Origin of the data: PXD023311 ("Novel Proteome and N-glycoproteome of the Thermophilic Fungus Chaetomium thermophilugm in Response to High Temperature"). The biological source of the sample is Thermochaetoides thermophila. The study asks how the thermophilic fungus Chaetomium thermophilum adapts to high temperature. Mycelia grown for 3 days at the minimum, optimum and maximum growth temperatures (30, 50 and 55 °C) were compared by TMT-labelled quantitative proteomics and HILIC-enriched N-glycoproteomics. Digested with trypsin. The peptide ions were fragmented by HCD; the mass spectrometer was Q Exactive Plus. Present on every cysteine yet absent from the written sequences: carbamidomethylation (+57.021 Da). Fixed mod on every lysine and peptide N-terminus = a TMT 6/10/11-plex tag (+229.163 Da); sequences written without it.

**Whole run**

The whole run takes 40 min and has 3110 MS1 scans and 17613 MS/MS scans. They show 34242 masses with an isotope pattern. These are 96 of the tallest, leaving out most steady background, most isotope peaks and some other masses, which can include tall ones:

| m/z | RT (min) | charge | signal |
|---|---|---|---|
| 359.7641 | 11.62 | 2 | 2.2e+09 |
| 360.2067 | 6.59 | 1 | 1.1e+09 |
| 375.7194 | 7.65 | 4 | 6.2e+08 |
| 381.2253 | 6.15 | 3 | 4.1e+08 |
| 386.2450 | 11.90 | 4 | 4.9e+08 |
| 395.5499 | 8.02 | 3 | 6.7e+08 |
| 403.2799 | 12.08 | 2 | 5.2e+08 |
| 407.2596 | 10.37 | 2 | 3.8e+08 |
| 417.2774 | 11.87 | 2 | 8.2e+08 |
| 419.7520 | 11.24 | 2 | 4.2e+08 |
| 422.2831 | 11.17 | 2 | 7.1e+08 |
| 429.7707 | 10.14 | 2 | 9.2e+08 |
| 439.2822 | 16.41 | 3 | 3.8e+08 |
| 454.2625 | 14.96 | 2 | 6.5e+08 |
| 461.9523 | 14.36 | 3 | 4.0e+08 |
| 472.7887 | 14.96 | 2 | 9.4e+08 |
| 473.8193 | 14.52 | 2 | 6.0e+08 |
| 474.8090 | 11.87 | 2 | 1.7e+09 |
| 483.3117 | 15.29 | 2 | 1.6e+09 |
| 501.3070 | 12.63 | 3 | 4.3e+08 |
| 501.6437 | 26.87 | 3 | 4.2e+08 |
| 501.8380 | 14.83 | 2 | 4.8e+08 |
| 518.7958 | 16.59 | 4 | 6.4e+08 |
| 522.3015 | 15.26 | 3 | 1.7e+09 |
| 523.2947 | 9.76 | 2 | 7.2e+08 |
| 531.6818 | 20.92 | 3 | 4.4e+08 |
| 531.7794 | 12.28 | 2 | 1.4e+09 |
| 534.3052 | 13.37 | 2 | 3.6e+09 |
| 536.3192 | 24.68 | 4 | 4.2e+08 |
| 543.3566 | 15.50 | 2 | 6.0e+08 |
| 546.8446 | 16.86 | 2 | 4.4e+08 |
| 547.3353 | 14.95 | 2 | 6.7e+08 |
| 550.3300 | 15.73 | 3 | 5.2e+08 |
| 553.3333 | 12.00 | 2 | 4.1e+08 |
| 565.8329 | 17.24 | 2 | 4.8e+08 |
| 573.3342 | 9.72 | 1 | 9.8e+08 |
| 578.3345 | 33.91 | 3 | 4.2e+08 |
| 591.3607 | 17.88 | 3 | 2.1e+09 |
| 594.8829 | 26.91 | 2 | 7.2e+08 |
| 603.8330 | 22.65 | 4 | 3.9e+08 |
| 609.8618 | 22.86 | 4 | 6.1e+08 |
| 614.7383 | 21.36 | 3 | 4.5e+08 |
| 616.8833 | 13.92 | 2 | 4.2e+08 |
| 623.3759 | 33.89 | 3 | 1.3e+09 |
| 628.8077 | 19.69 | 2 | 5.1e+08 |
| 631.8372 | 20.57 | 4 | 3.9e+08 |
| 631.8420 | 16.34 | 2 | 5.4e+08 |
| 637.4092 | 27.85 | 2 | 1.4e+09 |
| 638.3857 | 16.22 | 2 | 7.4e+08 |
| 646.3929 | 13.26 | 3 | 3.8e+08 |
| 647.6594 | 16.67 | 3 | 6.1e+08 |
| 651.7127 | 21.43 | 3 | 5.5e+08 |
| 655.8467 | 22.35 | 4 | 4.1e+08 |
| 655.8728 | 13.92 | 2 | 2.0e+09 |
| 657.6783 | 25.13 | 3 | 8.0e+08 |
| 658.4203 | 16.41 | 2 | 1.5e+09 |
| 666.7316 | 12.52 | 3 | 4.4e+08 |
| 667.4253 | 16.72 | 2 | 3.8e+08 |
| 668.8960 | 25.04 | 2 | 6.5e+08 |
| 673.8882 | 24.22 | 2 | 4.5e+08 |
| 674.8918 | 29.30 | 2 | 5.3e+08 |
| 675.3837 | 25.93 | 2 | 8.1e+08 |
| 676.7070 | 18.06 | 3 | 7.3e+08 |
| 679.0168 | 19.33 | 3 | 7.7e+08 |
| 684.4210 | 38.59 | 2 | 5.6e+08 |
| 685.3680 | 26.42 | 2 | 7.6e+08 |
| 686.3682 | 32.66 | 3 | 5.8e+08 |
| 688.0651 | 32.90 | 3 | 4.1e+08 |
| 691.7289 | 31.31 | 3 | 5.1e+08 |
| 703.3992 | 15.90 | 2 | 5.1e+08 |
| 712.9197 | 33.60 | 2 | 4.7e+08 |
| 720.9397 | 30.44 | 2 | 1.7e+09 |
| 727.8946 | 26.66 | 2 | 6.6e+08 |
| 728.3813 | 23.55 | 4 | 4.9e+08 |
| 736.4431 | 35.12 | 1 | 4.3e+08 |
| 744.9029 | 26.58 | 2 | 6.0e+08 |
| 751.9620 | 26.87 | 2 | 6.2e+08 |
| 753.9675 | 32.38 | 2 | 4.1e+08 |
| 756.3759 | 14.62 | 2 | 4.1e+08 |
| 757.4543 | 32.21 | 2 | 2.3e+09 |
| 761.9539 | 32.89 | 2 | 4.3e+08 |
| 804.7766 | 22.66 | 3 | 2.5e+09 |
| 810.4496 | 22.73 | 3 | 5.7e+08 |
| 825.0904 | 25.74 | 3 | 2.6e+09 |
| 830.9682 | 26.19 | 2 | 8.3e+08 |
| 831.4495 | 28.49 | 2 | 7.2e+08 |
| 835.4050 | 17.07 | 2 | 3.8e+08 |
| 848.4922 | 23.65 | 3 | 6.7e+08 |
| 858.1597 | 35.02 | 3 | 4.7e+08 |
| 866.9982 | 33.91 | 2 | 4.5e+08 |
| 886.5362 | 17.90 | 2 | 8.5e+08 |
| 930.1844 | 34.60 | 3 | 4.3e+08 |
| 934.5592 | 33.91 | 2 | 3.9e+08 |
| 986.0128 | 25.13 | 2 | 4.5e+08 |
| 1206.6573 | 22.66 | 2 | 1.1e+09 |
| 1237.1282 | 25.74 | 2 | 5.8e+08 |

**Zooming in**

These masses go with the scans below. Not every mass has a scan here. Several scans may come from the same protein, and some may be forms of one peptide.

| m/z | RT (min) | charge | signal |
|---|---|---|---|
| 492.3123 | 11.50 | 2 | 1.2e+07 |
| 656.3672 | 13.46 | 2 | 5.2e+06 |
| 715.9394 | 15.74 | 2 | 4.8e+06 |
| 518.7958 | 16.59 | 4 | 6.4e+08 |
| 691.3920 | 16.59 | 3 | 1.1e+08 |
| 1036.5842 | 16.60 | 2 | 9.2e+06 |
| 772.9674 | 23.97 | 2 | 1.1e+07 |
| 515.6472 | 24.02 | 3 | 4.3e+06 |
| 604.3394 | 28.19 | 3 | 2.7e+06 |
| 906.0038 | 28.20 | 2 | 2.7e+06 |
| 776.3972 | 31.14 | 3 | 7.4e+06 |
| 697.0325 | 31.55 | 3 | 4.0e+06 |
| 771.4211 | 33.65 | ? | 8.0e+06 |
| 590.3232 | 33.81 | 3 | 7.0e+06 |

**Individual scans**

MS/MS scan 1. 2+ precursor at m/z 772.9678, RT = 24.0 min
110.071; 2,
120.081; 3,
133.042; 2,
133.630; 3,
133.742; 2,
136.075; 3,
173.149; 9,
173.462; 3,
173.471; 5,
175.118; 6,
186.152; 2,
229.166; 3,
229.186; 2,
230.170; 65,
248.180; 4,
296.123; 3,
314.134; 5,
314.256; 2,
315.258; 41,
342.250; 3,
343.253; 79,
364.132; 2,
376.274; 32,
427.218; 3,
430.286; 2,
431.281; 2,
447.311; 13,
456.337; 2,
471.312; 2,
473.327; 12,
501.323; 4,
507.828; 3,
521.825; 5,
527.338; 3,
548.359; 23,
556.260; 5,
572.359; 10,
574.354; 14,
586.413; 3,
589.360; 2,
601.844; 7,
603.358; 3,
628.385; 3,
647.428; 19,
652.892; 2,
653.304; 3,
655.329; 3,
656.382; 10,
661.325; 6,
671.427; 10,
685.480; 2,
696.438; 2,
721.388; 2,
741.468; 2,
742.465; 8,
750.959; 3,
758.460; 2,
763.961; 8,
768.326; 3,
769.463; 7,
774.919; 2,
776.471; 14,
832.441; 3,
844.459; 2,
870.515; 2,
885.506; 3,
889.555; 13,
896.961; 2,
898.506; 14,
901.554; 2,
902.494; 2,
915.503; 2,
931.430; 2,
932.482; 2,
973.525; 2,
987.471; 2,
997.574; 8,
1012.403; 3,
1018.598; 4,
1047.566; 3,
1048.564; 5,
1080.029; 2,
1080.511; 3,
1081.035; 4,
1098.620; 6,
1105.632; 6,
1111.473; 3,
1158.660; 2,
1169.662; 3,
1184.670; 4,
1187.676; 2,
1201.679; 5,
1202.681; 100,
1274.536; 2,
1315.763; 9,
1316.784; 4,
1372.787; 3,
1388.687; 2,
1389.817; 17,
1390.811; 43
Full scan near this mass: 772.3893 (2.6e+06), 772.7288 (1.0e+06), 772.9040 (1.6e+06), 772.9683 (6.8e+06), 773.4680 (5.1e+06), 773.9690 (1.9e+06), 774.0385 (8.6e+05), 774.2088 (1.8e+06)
Best candidate: LPSELEVTAK
Confidence: very high
Next best: none in contention
Assigned peaks: 230.170 tag ion; 296.123 int(PSE-H2O); 314.134 int(PSE); 315.258 a1; 343.253 b1; 376.274 y1; 427.218 int(PSEL); 430.286 y2-NH3; 447.311 y2; 527.338 b3; 548.359 y3; 556.260 int(PSELE); 601.844 y9++; 628.385 a4; 647.428 y4; 655.329 int(PSELEV); 656.382 b4; 741.468 a5; 758.460 y5-H2O; 763.961 prec-H2O++; 769.463 b5; 776.471 y5; 870.515 a6; 889.555 y6; 898.506 b6; 997.574 b7; 1018.598 y7; 1098.620 b8; 1105.632 y8; 1169.662 b9; 1184.670 y9-H2O; 1202.681 y9

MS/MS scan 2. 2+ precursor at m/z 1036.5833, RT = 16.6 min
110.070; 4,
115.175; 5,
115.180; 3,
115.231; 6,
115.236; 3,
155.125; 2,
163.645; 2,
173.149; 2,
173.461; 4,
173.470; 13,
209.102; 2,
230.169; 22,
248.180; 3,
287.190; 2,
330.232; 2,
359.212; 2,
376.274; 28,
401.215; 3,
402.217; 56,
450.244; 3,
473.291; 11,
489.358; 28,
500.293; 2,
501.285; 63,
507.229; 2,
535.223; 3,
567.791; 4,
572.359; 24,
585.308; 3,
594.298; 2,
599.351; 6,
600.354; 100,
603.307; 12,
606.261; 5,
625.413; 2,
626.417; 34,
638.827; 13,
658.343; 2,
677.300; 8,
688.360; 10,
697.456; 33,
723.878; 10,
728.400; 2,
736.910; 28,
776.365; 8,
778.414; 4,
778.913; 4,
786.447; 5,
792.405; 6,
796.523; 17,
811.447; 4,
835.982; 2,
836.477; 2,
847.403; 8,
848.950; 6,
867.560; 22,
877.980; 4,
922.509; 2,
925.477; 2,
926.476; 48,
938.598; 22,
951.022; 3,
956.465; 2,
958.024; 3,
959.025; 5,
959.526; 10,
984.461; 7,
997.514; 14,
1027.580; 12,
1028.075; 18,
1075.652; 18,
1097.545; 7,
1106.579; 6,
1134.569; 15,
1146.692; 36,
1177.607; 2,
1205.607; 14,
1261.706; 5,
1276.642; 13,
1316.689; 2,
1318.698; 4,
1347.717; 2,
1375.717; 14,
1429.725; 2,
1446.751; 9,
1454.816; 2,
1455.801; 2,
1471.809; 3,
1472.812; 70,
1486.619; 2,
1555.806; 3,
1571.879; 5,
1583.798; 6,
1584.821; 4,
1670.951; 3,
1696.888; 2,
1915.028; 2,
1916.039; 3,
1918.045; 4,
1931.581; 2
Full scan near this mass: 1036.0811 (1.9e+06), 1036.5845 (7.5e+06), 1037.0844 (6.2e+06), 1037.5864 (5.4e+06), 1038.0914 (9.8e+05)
Best candidate: GDVVPNDAHAAVAHLK
Confidence: very high
Next best: none in contention
Assigned peaks: 110.070 imm H; 209.102 int(AH); 230.169 tag ion; 287.190 b1; 376.274 y1; 402.217 b2; 473.291 a3; 489.358 y2; 501.285 b3; 535.223 int(PNDAH); 567.791 b9++; 572.359 a4; 594.298 b10-H2O++; 600.354 b4; 603.307 b10++; 606.261 int(PNDAHA); 626.417 y3; 638.827 b11++; 688.360 b12++; 697.456 y4; 723.878 b13++; 728.400 y12-NH3++; 736.910 y12++; 786.447 y13++; 792.405 b14++; 796.523 y5; 811.447 b6; 835.982 y14++; 836.477 y14++ isotope; 848.950 b15++; 867.560 y6; 926.476 b7; 938.598 y7; 997.514 b8; 1027.580 prec-H2O++; 1028.075 prec-NH3++; 1075.652 y8; 1106.579 a9; 1134.569 b9; 1146.692 y9; 1177.607 a10; 1205.607 b10; 1261.706 y10; 1276.642 b11; 1347.717 a12; 1375.717 b12; 1429.725 b13-NH3; 1446.751 b13; 1472.812 y12; 1555.806 a14; 1571.879 y13; 1583.798 b14; 1670.951 y14; 1696.888 b15

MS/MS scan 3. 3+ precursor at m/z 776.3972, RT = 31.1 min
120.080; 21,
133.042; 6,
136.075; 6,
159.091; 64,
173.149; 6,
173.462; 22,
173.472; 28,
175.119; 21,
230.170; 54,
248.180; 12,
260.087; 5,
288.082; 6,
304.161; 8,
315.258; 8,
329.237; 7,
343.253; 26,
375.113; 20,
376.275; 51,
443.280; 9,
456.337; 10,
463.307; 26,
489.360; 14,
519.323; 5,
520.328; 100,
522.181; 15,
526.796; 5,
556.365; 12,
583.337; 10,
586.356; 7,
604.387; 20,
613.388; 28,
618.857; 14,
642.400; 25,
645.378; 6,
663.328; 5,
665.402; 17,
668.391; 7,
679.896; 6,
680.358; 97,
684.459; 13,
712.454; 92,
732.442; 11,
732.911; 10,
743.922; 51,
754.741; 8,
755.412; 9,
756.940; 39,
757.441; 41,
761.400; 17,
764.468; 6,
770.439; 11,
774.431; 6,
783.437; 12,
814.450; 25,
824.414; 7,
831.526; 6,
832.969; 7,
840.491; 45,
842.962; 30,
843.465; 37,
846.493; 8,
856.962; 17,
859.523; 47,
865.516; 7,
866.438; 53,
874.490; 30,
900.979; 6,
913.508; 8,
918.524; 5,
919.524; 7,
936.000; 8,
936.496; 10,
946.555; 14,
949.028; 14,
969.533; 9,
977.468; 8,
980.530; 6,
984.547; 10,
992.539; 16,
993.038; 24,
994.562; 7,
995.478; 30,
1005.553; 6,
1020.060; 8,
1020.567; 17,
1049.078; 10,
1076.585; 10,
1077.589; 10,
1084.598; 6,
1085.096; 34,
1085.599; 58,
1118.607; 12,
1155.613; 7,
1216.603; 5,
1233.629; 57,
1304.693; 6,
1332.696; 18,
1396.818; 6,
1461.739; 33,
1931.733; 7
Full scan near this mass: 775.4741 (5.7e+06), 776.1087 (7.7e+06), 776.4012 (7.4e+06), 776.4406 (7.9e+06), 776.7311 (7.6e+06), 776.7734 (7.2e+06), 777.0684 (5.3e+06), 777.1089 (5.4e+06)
Best candidate: VNLGVFSGDDVEWCGSK
Confidence: very high
Next best: none in contention
Assigned peaks: 120.080 imm F; 133.042 imm C(cam); 159.091 imm W; 230.170 tag ion; 260.087 int(SGD); 288.082 int(GDD); 329.237 b1; 375.113 int(SGDD); 376.275 y1; 443.280 b2; 463.307 y2; 520.328 y3; 556.365 b3; 613.388 b4; 663.328 y4-NH3; 680.358 y4; 684.459 a5; 712.454 b5; 831.526 a6; 859.523 b6; 866.438 y5; 946.555 b7; 977.468 y6-H2O; 995.478 y6; 1118.607 b9; 1216.603 b10-NH3; 1233.629 b10; 1304.693 a11; 1332.696 b11; 1461.739 b12

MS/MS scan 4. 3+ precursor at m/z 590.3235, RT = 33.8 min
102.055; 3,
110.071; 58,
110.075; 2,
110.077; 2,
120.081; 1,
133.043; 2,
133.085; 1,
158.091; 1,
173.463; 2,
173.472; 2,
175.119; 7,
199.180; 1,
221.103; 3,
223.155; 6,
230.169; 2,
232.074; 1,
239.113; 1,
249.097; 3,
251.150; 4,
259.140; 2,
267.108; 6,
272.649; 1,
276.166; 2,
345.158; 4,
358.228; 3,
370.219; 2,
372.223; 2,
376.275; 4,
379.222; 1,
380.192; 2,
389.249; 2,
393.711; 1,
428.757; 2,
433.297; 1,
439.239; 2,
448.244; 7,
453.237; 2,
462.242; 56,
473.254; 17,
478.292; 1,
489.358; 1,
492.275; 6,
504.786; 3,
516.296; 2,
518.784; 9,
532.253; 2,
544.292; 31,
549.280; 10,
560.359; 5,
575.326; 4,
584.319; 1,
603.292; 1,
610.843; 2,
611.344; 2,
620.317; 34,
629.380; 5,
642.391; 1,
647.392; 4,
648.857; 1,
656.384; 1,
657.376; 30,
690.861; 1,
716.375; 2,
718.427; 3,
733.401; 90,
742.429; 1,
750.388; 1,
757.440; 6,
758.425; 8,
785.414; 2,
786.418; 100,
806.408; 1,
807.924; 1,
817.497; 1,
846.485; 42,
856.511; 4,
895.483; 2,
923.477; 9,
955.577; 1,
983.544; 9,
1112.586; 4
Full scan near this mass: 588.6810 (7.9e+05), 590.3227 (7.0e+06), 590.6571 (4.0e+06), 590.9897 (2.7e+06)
Best candidate: QDAIEHILACLTR
Confidence: very high
Next best: none in contention
Assigned peaks: 102.055 imm E; 110.071 imm H; 133.043 imm C(cam); 158.091 y1-NH3; 175.119 y1; 223.155 int(HI-CO); 230.169 tag ion; 232.074 int(AC); 239.113 int(EH-CO); 249.097 int(EH-H2O); 251.150 int(HI); 259.140 y2-NH3; 267.108 int(EH); 276.166 y2; 345.158 int(LAC); 358.228 b1; 372.223 y3-NH3; 380.192 int(IEH); 389.249 y3; 453.237 b6-H2O++; 462.242 b6++; 473.254 b2; 492.275 y8++; 516.296 a3; 518.784 b7++; 532.253 y4-NH3; 544.292 b3; 549.280 y4; 575.326 b8++; 584.319 prec-H2O+++; 603.292 y5-NH3; 610.843 b9++; 611.344 b9++ isotope; 620.317 y5; 629.380 a4; 648.857 y11++; 657.376 b4; 690.861 b10++; 716.375 y6-NH3; 733.401 y6; 758.425 a5; 786.418 b5; 846.485 y7; 895.483 a6; 923.477 b6; 983.544 y8; 1112.586 y9

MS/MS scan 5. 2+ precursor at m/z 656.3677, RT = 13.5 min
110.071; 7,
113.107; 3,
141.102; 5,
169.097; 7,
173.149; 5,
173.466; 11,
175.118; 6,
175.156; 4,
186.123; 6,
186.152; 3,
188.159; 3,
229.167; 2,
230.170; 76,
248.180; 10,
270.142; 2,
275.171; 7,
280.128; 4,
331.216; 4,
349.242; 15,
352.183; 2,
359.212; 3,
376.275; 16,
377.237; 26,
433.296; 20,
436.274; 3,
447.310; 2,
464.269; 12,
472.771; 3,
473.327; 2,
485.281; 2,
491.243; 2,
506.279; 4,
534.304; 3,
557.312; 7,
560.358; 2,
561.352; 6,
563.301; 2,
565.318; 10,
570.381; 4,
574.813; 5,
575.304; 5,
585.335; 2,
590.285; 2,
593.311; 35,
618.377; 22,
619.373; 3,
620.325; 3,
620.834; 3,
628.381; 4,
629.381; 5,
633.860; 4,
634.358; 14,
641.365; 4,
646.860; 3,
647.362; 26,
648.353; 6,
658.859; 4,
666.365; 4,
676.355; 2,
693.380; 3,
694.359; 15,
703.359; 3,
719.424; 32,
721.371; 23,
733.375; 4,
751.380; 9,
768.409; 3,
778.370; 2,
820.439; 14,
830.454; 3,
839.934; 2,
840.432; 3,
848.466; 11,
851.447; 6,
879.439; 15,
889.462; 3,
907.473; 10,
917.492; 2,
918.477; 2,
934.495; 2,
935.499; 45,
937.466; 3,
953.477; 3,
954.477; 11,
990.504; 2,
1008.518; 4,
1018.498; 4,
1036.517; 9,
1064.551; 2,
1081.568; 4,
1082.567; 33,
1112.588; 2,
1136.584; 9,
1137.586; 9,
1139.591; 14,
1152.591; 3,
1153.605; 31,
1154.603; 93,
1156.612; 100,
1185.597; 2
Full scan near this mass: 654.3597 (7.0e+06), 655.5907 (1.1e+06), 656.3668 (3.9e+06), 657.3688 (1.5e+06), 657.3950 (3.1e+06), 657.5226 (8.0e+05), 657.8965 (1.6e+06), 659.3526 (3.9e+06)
Best candidate: FSETGQGK
Confidence: very high
Next best: none in contention
Assigned peaks: 230.170 tag ion; 349.242 a1; 376.275 y1; 377.237 b1; 433.296 y2; 436.274 a2; 464.269 b2; 561.352 y3; 565.318 a3; 575.304 b3-H2O; 593.311 b3; 618.377 y4; 647.362 prec-H2O++; 666.365 a4; 676.355 b4-H2O; 694.359 b4; 719.424 y5; 733.375 b5-H2O; 751.380 b5; 830.454 y6-H2O; 848.466 y6; 851.447 a6; 879.439 b6; 917.492 y7-H2O; 918.477 y7-NH3; 935.499 y7

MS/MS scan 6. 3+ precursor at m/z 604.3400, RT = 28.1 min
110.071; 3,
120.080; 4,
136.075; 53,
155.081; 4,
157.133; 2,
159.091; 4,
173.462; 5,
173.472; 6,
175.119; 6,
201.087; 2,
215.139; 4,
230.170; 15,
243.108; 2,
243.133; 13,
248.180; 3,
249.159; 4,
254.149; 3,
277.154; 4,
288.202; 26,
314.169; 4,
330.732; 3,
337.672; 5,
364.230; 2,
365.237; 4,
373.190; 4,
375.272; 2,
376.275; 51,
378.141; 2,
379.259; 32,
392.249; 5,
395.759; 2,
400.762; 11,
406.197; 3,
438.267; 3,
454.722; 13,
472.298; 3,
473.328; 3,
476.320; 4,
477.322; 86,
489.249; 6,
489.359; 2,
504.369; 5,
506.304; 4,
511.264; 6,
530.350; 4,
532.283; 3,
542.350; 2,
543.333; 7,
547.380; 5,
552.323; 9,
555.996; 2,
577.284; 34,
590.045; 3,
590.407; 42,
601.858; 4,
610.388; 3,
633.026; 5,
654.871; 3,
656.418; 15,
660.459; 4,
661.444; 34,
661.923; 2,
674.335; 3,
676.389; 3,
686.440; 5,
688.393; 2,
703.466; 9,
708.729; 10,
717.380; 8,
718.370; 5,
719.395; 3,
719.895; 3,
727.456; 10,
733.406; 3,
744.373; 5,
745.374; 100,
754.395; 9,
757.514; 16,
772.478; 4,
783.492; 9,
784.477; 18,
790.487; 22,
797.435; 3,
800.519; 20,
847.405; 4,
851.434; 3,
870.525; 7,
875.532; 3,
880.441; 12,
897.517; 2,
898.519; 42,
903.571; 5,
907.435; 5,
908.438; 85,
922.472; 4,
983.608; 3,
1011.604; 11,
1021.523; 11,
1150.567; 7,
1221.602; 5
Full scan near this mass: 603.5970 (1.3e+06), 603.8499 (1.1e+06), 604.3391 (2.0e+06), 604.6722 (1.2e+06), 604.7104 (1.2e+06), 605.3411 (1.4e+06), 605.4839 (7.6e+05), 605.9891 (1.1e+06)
Best candidate: MTDPAYLEAITK
Confidence: very high
Next best: none in contention
Assigned peaks: 136.075 imm Y; 201.087 int(EA); 215.139 int(IT); 230.170 tag ion; 243.133 int(LE); 249.159 int(YL-CO); 277.154 int(YL); 314.169 int(LEA); 376.275 y1; 406.197 int(YLE); 477.322 y2; 577.284 b3; 590.407 y3; 661.444 y4; 674.335 b4; 717.380 a5; 745.374 b5; 772.478 y5-H2O; 790.487 y5; 880.441 a6; 903.571 y6; 908.438 b6; 1021.523 b7; 1150.567 b8; 1221.602 b9

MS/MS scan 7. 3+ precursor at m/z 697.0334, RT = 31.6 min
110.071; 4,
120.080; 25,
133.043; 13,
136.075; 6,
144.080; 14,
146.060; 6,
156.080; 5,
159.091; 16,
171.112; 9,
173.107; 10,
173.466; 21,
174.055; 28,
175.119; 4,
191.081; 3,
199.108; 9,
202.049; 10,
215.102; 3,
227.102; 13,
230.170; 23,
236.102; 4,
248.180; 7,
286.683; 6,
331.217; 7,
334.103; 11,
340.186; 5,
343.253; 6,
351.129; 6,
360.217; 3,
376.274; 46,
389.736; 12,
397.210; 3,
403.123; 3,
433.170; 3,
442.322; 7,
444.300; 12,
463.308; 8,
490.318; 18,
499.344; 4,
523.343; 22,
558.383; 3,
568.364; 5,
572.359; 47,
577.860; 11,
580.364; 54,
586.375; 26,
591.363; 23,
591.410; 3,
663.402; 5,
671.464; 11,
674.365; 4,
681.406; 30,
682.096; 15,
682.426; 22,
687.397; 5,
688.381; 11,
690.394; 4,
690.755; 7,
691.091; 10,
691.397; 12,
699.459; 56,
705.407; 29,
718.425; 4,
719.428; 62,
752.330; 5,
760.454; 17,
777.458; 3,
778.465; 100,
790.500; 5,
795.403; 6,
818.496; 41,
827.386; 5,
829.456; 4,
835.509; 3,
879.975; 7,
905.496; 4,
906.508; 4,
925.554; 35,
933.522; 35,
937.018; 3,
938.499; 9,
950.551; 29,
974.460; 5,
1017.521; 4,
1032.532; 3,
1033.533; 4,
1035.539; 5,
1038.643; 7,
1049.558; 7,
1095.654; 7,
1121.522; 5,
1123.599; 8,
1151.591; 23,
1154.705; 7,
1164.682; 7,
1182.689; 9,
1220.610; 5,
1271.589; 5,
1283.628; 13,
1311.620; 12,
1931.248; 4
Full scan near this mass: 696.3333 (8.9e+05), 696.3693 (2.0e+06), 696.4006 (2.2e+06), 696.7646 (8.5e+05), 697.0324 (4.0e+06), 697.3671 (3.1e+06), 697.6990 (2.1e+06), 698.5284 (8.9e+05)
Best candidate: TIQFVDW(diox)CPTGFK
Confidence: high
Next best: none in contention
Assigned peaks: 120.080 imm F; 133.043 imm C(cam); 159.091 imm W; 171.112 int(PT-CO); 199.108 int(PT); 215.102 int(VD); 230.170 tag ion; 331.217 b1; 334.103 int(DW(diox)); 376.274 y1; 389.736 y5++; 433.170 int(VDW(diox)); 444.300 b2; 523.343 y2; 572.359 b3; 580.364 y3; 663.402 y4-H2O; 681.406 y4; 719.428 b4; 760.454 y5-H2O; 778.465 y5; 790.500 a5; 818.496 b5; 933.522 b6; 938.499 y6; 1123.599 a7; 1151.591 b7; 1271.589 y8; 1283.628 a8; 1311.620 b8

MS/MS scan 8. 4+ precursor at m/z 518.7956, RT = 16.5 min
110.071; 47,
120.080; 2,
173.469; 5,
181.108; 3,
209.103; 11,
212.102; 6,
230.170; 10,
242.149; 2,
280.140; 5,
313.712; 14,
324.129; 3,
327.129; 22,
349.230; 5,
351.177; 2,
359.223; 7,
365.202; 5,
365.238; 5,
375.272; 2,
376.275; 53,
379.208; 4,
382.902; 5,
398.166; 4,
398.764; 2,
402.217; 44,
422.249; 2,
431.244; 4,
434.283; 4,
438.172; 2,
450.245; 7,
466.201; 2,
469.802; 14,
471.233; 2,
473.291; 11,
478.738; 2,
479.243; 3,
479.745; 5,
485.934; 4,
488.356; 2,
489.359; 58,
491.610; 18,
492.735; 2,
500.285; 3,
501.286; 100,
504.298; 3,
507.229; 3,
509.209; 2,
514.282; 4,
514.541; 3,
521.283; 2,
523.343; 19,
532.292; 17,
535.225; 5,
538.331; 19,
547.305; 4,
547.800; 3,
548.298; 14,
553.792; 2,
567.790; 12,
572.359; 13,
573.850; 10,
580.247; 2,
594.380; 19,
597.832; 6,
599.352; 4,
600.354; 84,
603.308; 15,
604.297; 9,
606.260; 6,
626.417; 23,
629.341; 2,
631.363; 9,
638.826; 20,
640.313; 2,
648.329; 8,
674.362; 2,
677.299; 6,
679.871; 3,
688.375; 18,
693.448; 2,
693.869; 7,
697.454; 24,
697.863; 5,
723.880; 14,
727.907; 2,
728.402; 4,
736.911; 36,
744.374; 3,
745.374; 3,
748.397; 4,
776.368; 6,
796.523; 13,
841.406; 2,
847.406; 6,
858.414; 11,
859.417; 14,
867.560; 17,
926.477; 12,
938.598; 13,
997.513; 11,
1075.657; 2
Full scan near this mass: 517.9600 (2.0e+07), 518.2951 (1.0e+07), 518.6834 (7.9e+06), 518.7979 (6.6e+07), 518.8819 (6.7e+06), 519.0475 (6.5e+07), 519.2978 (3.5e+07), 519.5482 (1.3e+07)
The same neutral mass as scan 2, in a different charge state and at about the same time. Recurring here: scan 2's y2, y3, y4, y5, y6, y7, y8 and y12++.
Best candidate: GDVVPNDAHAAVAHLK
Confidence: very high
Next best: none in contention
Assigned peaks: 110.071 imm H; 181.108 int(AH-CO); 209.103 int(AH); 212.102 int(PN); 230.170 tag ion; 242.149 int(AAV); 280.140 int(AHA); 313.712 y3++; 324.129 int(DAH); 327.129 int(PND); 349.230 y4++; 351.177 int(AHAA); 359.223 y8+++; 376.275 y1; 379.208 int(HAAV); 382.902 y9+++; 398.166 int(PNDA); 398.764 y5++; 402.217 b2; 434.283 y6++; 438.172 int(NDAH); 469.802 y7++; 473.291 a3; 489.359 y2; 491.610 y12+++; 501.286 b3; 514.541 prec-NH3++++; 535.225 int(PNDAH); 538.331 y8++; 567.790 b9++; 572.359 a4; 573.850 y9++; 600.354 b4; 603.308 b10++; 606.260 int(PNDAHA); 626.417 y3; 631.363 y10++; 638.826 b11++; 679.871 y11-NH3++; 697.454 y4; 723.880 b13++; 727.907 y12-H2O++; 728.402 y12-NH3++; 736.911 y12++; 796.523 y5; 867.560 y6; 926.477 b7; 938.598 y7; 997.513 b8; 1075.657 y8

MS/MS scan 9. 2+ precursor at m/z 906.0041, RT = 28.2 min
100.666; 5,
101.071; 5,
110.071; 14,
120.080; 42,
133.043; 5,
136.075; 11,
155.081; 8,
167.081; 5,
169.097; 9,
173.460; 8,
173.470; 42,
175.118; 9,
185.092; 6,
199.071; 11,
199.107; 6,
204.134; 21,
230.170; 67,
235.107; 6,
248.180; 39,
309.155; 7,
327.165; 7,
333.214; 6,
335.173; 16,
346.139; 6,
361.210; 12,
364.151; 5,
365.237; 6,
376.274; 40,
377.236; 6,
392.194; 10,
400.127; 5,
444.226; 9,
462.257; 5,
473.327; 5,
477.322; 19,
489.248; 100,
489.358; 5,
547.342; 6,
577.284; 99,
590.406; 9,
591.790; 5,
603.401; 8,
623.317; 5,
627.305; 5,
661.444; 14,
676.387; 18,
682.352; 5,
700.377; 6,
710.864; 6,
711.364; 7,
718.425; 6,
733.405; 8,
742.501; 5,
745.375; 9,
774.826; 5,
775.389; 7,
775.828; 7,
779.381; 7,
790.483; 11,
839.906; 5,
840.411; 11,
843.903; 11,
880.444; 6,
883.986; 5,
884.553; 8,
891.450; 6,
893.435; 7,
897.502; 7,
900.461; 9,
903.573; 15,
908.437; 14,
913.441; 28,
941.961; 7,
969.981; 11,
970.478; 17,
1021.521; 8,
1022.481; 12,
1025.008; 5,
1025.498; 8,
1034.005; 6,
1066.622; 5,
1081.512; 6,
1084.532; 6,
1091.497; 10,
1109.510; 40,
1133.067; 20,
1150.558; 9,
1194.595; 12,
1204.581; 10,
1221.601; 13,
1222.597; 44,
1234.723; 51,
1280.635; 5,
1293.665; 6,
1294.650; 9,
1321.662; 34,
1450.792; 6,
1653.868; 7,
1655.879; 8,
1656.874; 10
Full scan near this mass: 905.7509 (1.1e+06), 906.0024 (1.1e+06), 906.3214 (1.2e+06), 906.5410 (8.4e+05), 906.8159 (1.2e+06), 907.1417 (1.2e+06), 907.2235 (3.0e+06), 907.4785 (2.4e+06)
Same neutral mass as scan 6, at another charge and at about the same time. Recurring here: scan 6's b8, b9, y1, y2, y3, y4, y5 and y6.
Best candidate: MTDPAYLEAITK
Confidence: very high
Next best: none in contention
Assigned peaks: 136.075 imm Y; 230.170 tag ion; 333.214 a1; 361.210 b1; 376.274 y1; 462.257 b2; 477.322 y2; 577.284 b3; 590.406 y3; 661.444 y4; 745.375 b5; 790.483 y5; 880.444 a6; 903.573 y6; 908.437 b6; 1021.521 b7; 1150.558 b8; 1221.601 b9; 1234.723 y9; 1450.792 y11

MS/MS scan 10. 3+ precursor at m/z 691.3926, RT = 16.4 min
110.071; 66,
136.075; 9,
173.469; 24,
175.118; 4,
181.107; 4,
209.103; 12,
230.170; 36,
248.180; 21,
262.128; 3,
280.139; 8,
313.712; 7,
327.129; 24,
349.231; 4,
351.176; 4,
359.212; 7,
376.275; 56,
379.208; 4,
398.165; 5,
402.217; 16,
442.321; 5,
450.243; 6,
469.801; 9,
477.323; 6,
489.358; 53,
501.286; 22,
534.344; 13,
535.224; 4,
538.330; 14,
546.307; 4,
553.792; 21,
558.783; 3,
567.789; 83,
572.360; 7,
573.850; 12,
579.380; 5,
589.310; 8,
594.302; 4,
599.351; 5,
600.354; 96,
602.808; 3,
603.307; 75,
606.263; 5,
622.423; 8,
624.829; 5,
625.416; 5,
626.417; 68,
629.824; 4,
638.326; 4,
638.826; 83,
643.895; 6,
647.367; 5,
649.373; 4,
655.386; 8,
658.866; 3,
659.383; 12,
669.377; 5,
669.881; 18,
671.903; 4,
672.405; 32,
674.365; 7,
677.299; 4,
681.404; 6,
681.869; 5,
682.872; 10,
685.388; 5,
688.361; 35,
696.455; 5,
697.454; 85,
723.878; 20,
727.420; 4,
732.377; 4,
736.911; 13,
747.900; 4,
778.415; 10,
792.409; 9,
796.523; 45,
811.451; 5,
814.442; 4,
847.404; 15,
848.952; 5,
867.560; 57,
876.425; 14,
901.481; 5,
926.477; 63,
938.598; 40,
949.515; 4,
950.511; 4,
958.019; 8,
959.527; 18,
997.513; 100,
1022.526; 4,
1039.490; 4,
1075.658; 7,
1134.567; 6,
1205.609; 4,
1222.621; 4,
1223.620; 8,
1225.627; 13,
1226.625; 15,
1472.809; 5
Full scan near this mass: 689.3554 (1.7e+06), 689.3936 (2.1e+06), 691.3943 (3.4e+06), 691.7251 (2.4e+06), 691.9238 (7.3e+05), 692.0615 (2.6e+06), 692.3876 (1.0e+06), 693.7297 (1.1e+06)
Same neutral mass as scan 8, in a different charge state and at about the same time. The peaks in common include scan 8's y5, y6, y7, y7++, y8, y8++, y9++ and y12++.
Best candidate: GDVVPNDAHAAVAHLK
Confidence: very high
Next best: none in contention
Assigned peaks: 110.071 imm H; 181.107 int(AH-CO); 209.103 int(AH); 230.170 tag ion; 280.139 int(AHA); 313.712 y3++; 327.129 int(PND); 349.231 y4++; 351.176 int(AHAA); 376.275 y1; 379.208 int(HAAV); 398.165 int(PNDA); 402.217 b2; 469.801 y7++; 489.358 y2; 501.286 b3; 535.224 int(PNDAH); 538.330 y8++; 558.783 b9-H2O++; 567.789 b9++; 572.360 a4; 573.850 y9++; 594.302 b10-H2O++; 600.354 b4; 603.307 b10++; 606.263 int(PNDAHA); 626.417 y3; 629.824 b11-H2O++; 638.826 b11++; 685.388 prec-H2O+++; 688.361 b12++; 697.454 y4; 723.878 b13++; 736.911 y12++; 792.409 b14++; 796.523 y5; 811.451 b6; 848.952 b15++; 867.560 y6; 926.477 b7; 938.598 y7; 997.513 b8; 1075.658 y8; 1134.567 b9; 1205.609 b10; 1472.809 y12

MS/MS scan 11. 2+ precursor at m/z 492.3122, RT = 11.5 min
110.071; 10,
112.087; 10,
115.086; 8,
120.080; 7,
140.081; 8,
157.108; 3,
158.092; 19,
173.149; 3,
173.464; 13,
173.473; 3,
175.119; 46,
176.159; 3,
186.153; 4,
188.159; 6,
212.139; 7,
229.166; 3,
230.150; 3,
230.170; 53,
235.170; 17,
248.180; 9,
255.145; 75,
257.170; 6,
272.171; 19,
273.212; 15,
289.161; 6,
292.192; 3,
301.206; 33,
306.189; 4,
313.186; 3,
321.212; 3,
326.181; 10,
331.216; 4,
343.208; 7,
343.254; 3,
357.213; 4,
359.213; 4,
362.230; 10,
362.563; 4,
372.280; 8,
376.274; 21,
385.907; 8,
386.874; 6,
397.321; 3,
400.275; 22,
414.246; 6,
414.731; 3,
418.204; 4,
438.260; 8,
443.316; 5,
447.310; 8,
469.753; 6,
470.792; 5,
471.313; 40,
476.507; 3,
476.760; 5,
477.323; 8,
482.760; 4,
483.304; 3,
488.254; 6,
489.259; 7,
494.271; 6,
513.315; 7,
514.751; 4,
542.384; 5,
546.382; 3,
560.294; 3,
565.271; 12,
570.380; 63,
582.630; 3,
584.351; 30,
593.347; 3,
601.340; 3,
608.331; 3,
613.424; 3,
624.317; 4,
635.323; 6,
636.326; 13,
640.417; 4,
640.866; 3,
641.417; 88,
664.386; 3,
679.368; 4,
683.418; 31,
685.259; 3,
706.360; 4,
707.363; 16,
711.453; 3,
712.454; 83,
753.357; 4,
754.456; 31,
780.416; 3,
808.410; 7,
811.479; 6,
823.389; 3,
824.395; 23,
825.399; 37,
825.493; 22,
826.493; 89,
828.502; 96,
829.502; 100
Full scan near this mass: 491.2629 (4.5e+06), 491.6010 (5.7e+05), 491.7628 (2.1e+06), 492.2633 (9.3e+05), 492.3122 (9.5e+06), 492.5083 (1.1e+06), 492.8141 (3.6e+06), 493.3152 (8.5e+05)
Best candidate: AVAVAAPR
Confidence: very high
Next best: none in contention
Assigned peaks: 112.087 imm R-NH3; 157.108 y1-H2O; 158.092 y1-NH3; 175.119 y1; 230.170 tag ion; 255.145 y2-NH3; 272.171 y2; 273.212 a1; 301.206 b1; 313.186 int(AVAA); 326.181 y3-NH3; 343.208 y3; 372.280 a2; 400.275 b2; 414.246 y4; 443.316 a3; 471.313 b3; 483.304 prec-H2O++; 513.315 y5; 542.384 a4; 570.380 b4; 584.351 y6; 613.424 a5; 641.417 b5; 683.418 y7; 712.454 b6

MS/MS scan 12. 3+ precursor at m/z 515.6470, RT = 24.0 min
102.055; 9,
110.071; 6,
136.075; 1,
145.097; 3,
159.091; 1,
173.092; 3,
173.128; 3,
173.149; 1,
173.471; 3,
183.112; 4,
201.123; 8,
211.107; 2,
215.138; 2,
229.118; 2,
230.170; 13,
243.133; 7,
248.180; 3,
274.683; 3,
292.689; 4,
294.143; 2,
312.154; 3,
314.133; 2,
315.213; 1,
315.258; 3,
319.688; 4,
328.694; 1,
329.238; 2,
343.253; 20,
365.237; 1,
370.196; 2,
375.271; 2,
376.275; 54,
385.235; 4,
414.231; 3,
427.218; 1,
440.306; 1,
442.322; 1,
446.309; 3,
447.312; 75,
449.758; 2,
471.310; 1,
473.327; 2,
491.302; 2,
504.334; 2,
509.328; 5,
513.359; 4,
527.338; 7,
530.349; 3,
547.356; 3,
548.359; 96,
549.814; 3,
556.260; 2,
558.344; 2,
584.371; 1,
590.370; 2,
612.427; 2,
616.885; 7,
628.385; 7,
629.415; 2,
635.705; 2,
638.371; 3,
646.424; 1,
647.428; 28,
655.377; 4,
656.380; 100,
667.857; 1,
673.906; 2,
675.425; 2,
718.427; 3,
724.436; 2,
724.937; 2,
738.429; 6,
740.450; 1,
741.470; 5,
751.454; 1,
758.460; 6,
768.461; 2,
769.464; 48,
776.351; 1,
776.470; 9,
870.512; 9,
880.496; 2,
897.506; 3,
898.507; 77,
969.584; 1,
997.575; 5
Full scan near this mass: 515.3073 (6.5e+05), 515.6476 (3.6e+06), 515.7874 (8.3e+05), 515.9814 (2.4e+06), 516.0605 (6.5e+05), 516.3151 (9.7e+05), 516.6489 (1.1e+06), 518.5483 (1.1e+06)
The same neutral mass as scan 1, at another charge and at about the same time. The peaks in common include that scan's b5, b6, b7, y1, y2, y3, y4 and y5.
Best candidate: LPSELEVTAK
Confidence: very high
Next best: none in contention
Assigned peaks: 102.055 imm E; 145.097 int(TA-CO); 173.092 int(TA); 173.128 int(VT-CO); 183.112 int(VT-H2O); 201.123 int(VT); 211.107 int(EV-H2O); 215.138 int(EL-CO); 229.118 int(EV); 230.170 tag ion; 243.133 int(EL); 274.683 y3++; 314.133 int(PSE); 315.213 y4-H2O++; 315.258 a1; 343.253 b1; 376.275 y1; 427.218 int(PSEL); 440.306 b2; 447.312 y2; 509.328 b3-H2O; 527.338 b3; 530.349 y3-H2O; 548.359 y3; 556.260 int(PSELE); 628.385 a4; 629.415 y4-H2O; 638.371 b4-H2O; 647.428 y4; 656.380 b4; 741.470 a5; 751.454 b5-H2O; 758.460 y5-H2O; 769.464 b5; 776.470 y5; 870.512 a6; 880.496 b6-H2O; 898.507 b6; 969.584 a7; 997.575 b7

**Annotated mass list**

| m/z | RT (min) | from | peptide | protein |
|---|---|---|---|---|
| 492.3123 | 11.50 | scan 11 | AVAVAAPR | Large ribosomal subunit protein mL50 (G0S991) |
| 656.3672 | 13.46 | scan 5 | FSETGQGK | Tubulin alpha chain (G0S1Y1) |
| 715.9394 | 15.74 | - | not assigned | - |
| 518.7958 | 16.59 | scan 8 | GDVVPNDAHAAVAHLK | Tubulin alpha chain (G0S1Y1) |
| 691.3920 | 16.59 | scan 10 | GDVVPNDAHAAVAHLK | Tubulin alpha chain (G0S1Y1) |
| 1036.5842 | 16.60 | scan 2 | GDVVPNDAHAAVAHLK | Tubulin alpha chain (G0S1Y1) |
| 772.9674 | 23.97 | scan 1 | LPSELEVTAK | Acid phosphatase-like protein (G0SFT1) |
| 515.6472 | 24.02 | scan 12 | LPSELEVTAK | Acid phosphatase-like protein (G0SFT1) |
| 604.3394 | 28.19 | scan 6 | MTDPAYLEAITK | Large ribosomal subunit protein mL50 (G0S991) |
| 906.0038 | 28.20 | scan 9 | MTDPAYLEAITK | Large ribosomal subunit protein mL50 (G0S991) |
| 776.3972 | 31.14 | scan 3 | VNLGVFSGDDVEWCGSK | Acid phosphatase-like protein (G0SFT1) |
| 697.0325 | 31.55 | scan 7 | TIQFVDW(diox)CPTGFK | Tubulin alpha chain (G0S1Y1) |
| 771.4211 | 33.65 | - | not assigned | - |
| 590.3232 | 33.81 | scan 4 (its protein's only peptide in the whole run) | QDAIEHILACLTR | Tubulin folding cofactor C-like protein (G0S291) (rests on one peptide) |

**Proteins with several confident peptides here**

- Scans 1, 3 and 12: 2 peptides of Acid phosphatase-like protein (CTHT_0072020, G0SFT1, Chaetomium thermophilum). These scans cover residues 633-649 and 651-660 of its 698 residues.
- Scans 2, 5, 7, 8 and 10: 3 peptides of Tubulin alpha chain (CTHT_0015250, G0S1Y1, Chaetomium thermophilum). These scans cover residues 53-60, 321-336 and 340-352 of its 449 residues.
- Scans 6, 9 and 11: 2 peptides of Large ribosomal subunit protein mL50 (CTHT_0044990, G0S991, Chaetomium thermophilum). These scans cover residues 156-163 and 170-181 of its 1139 residues.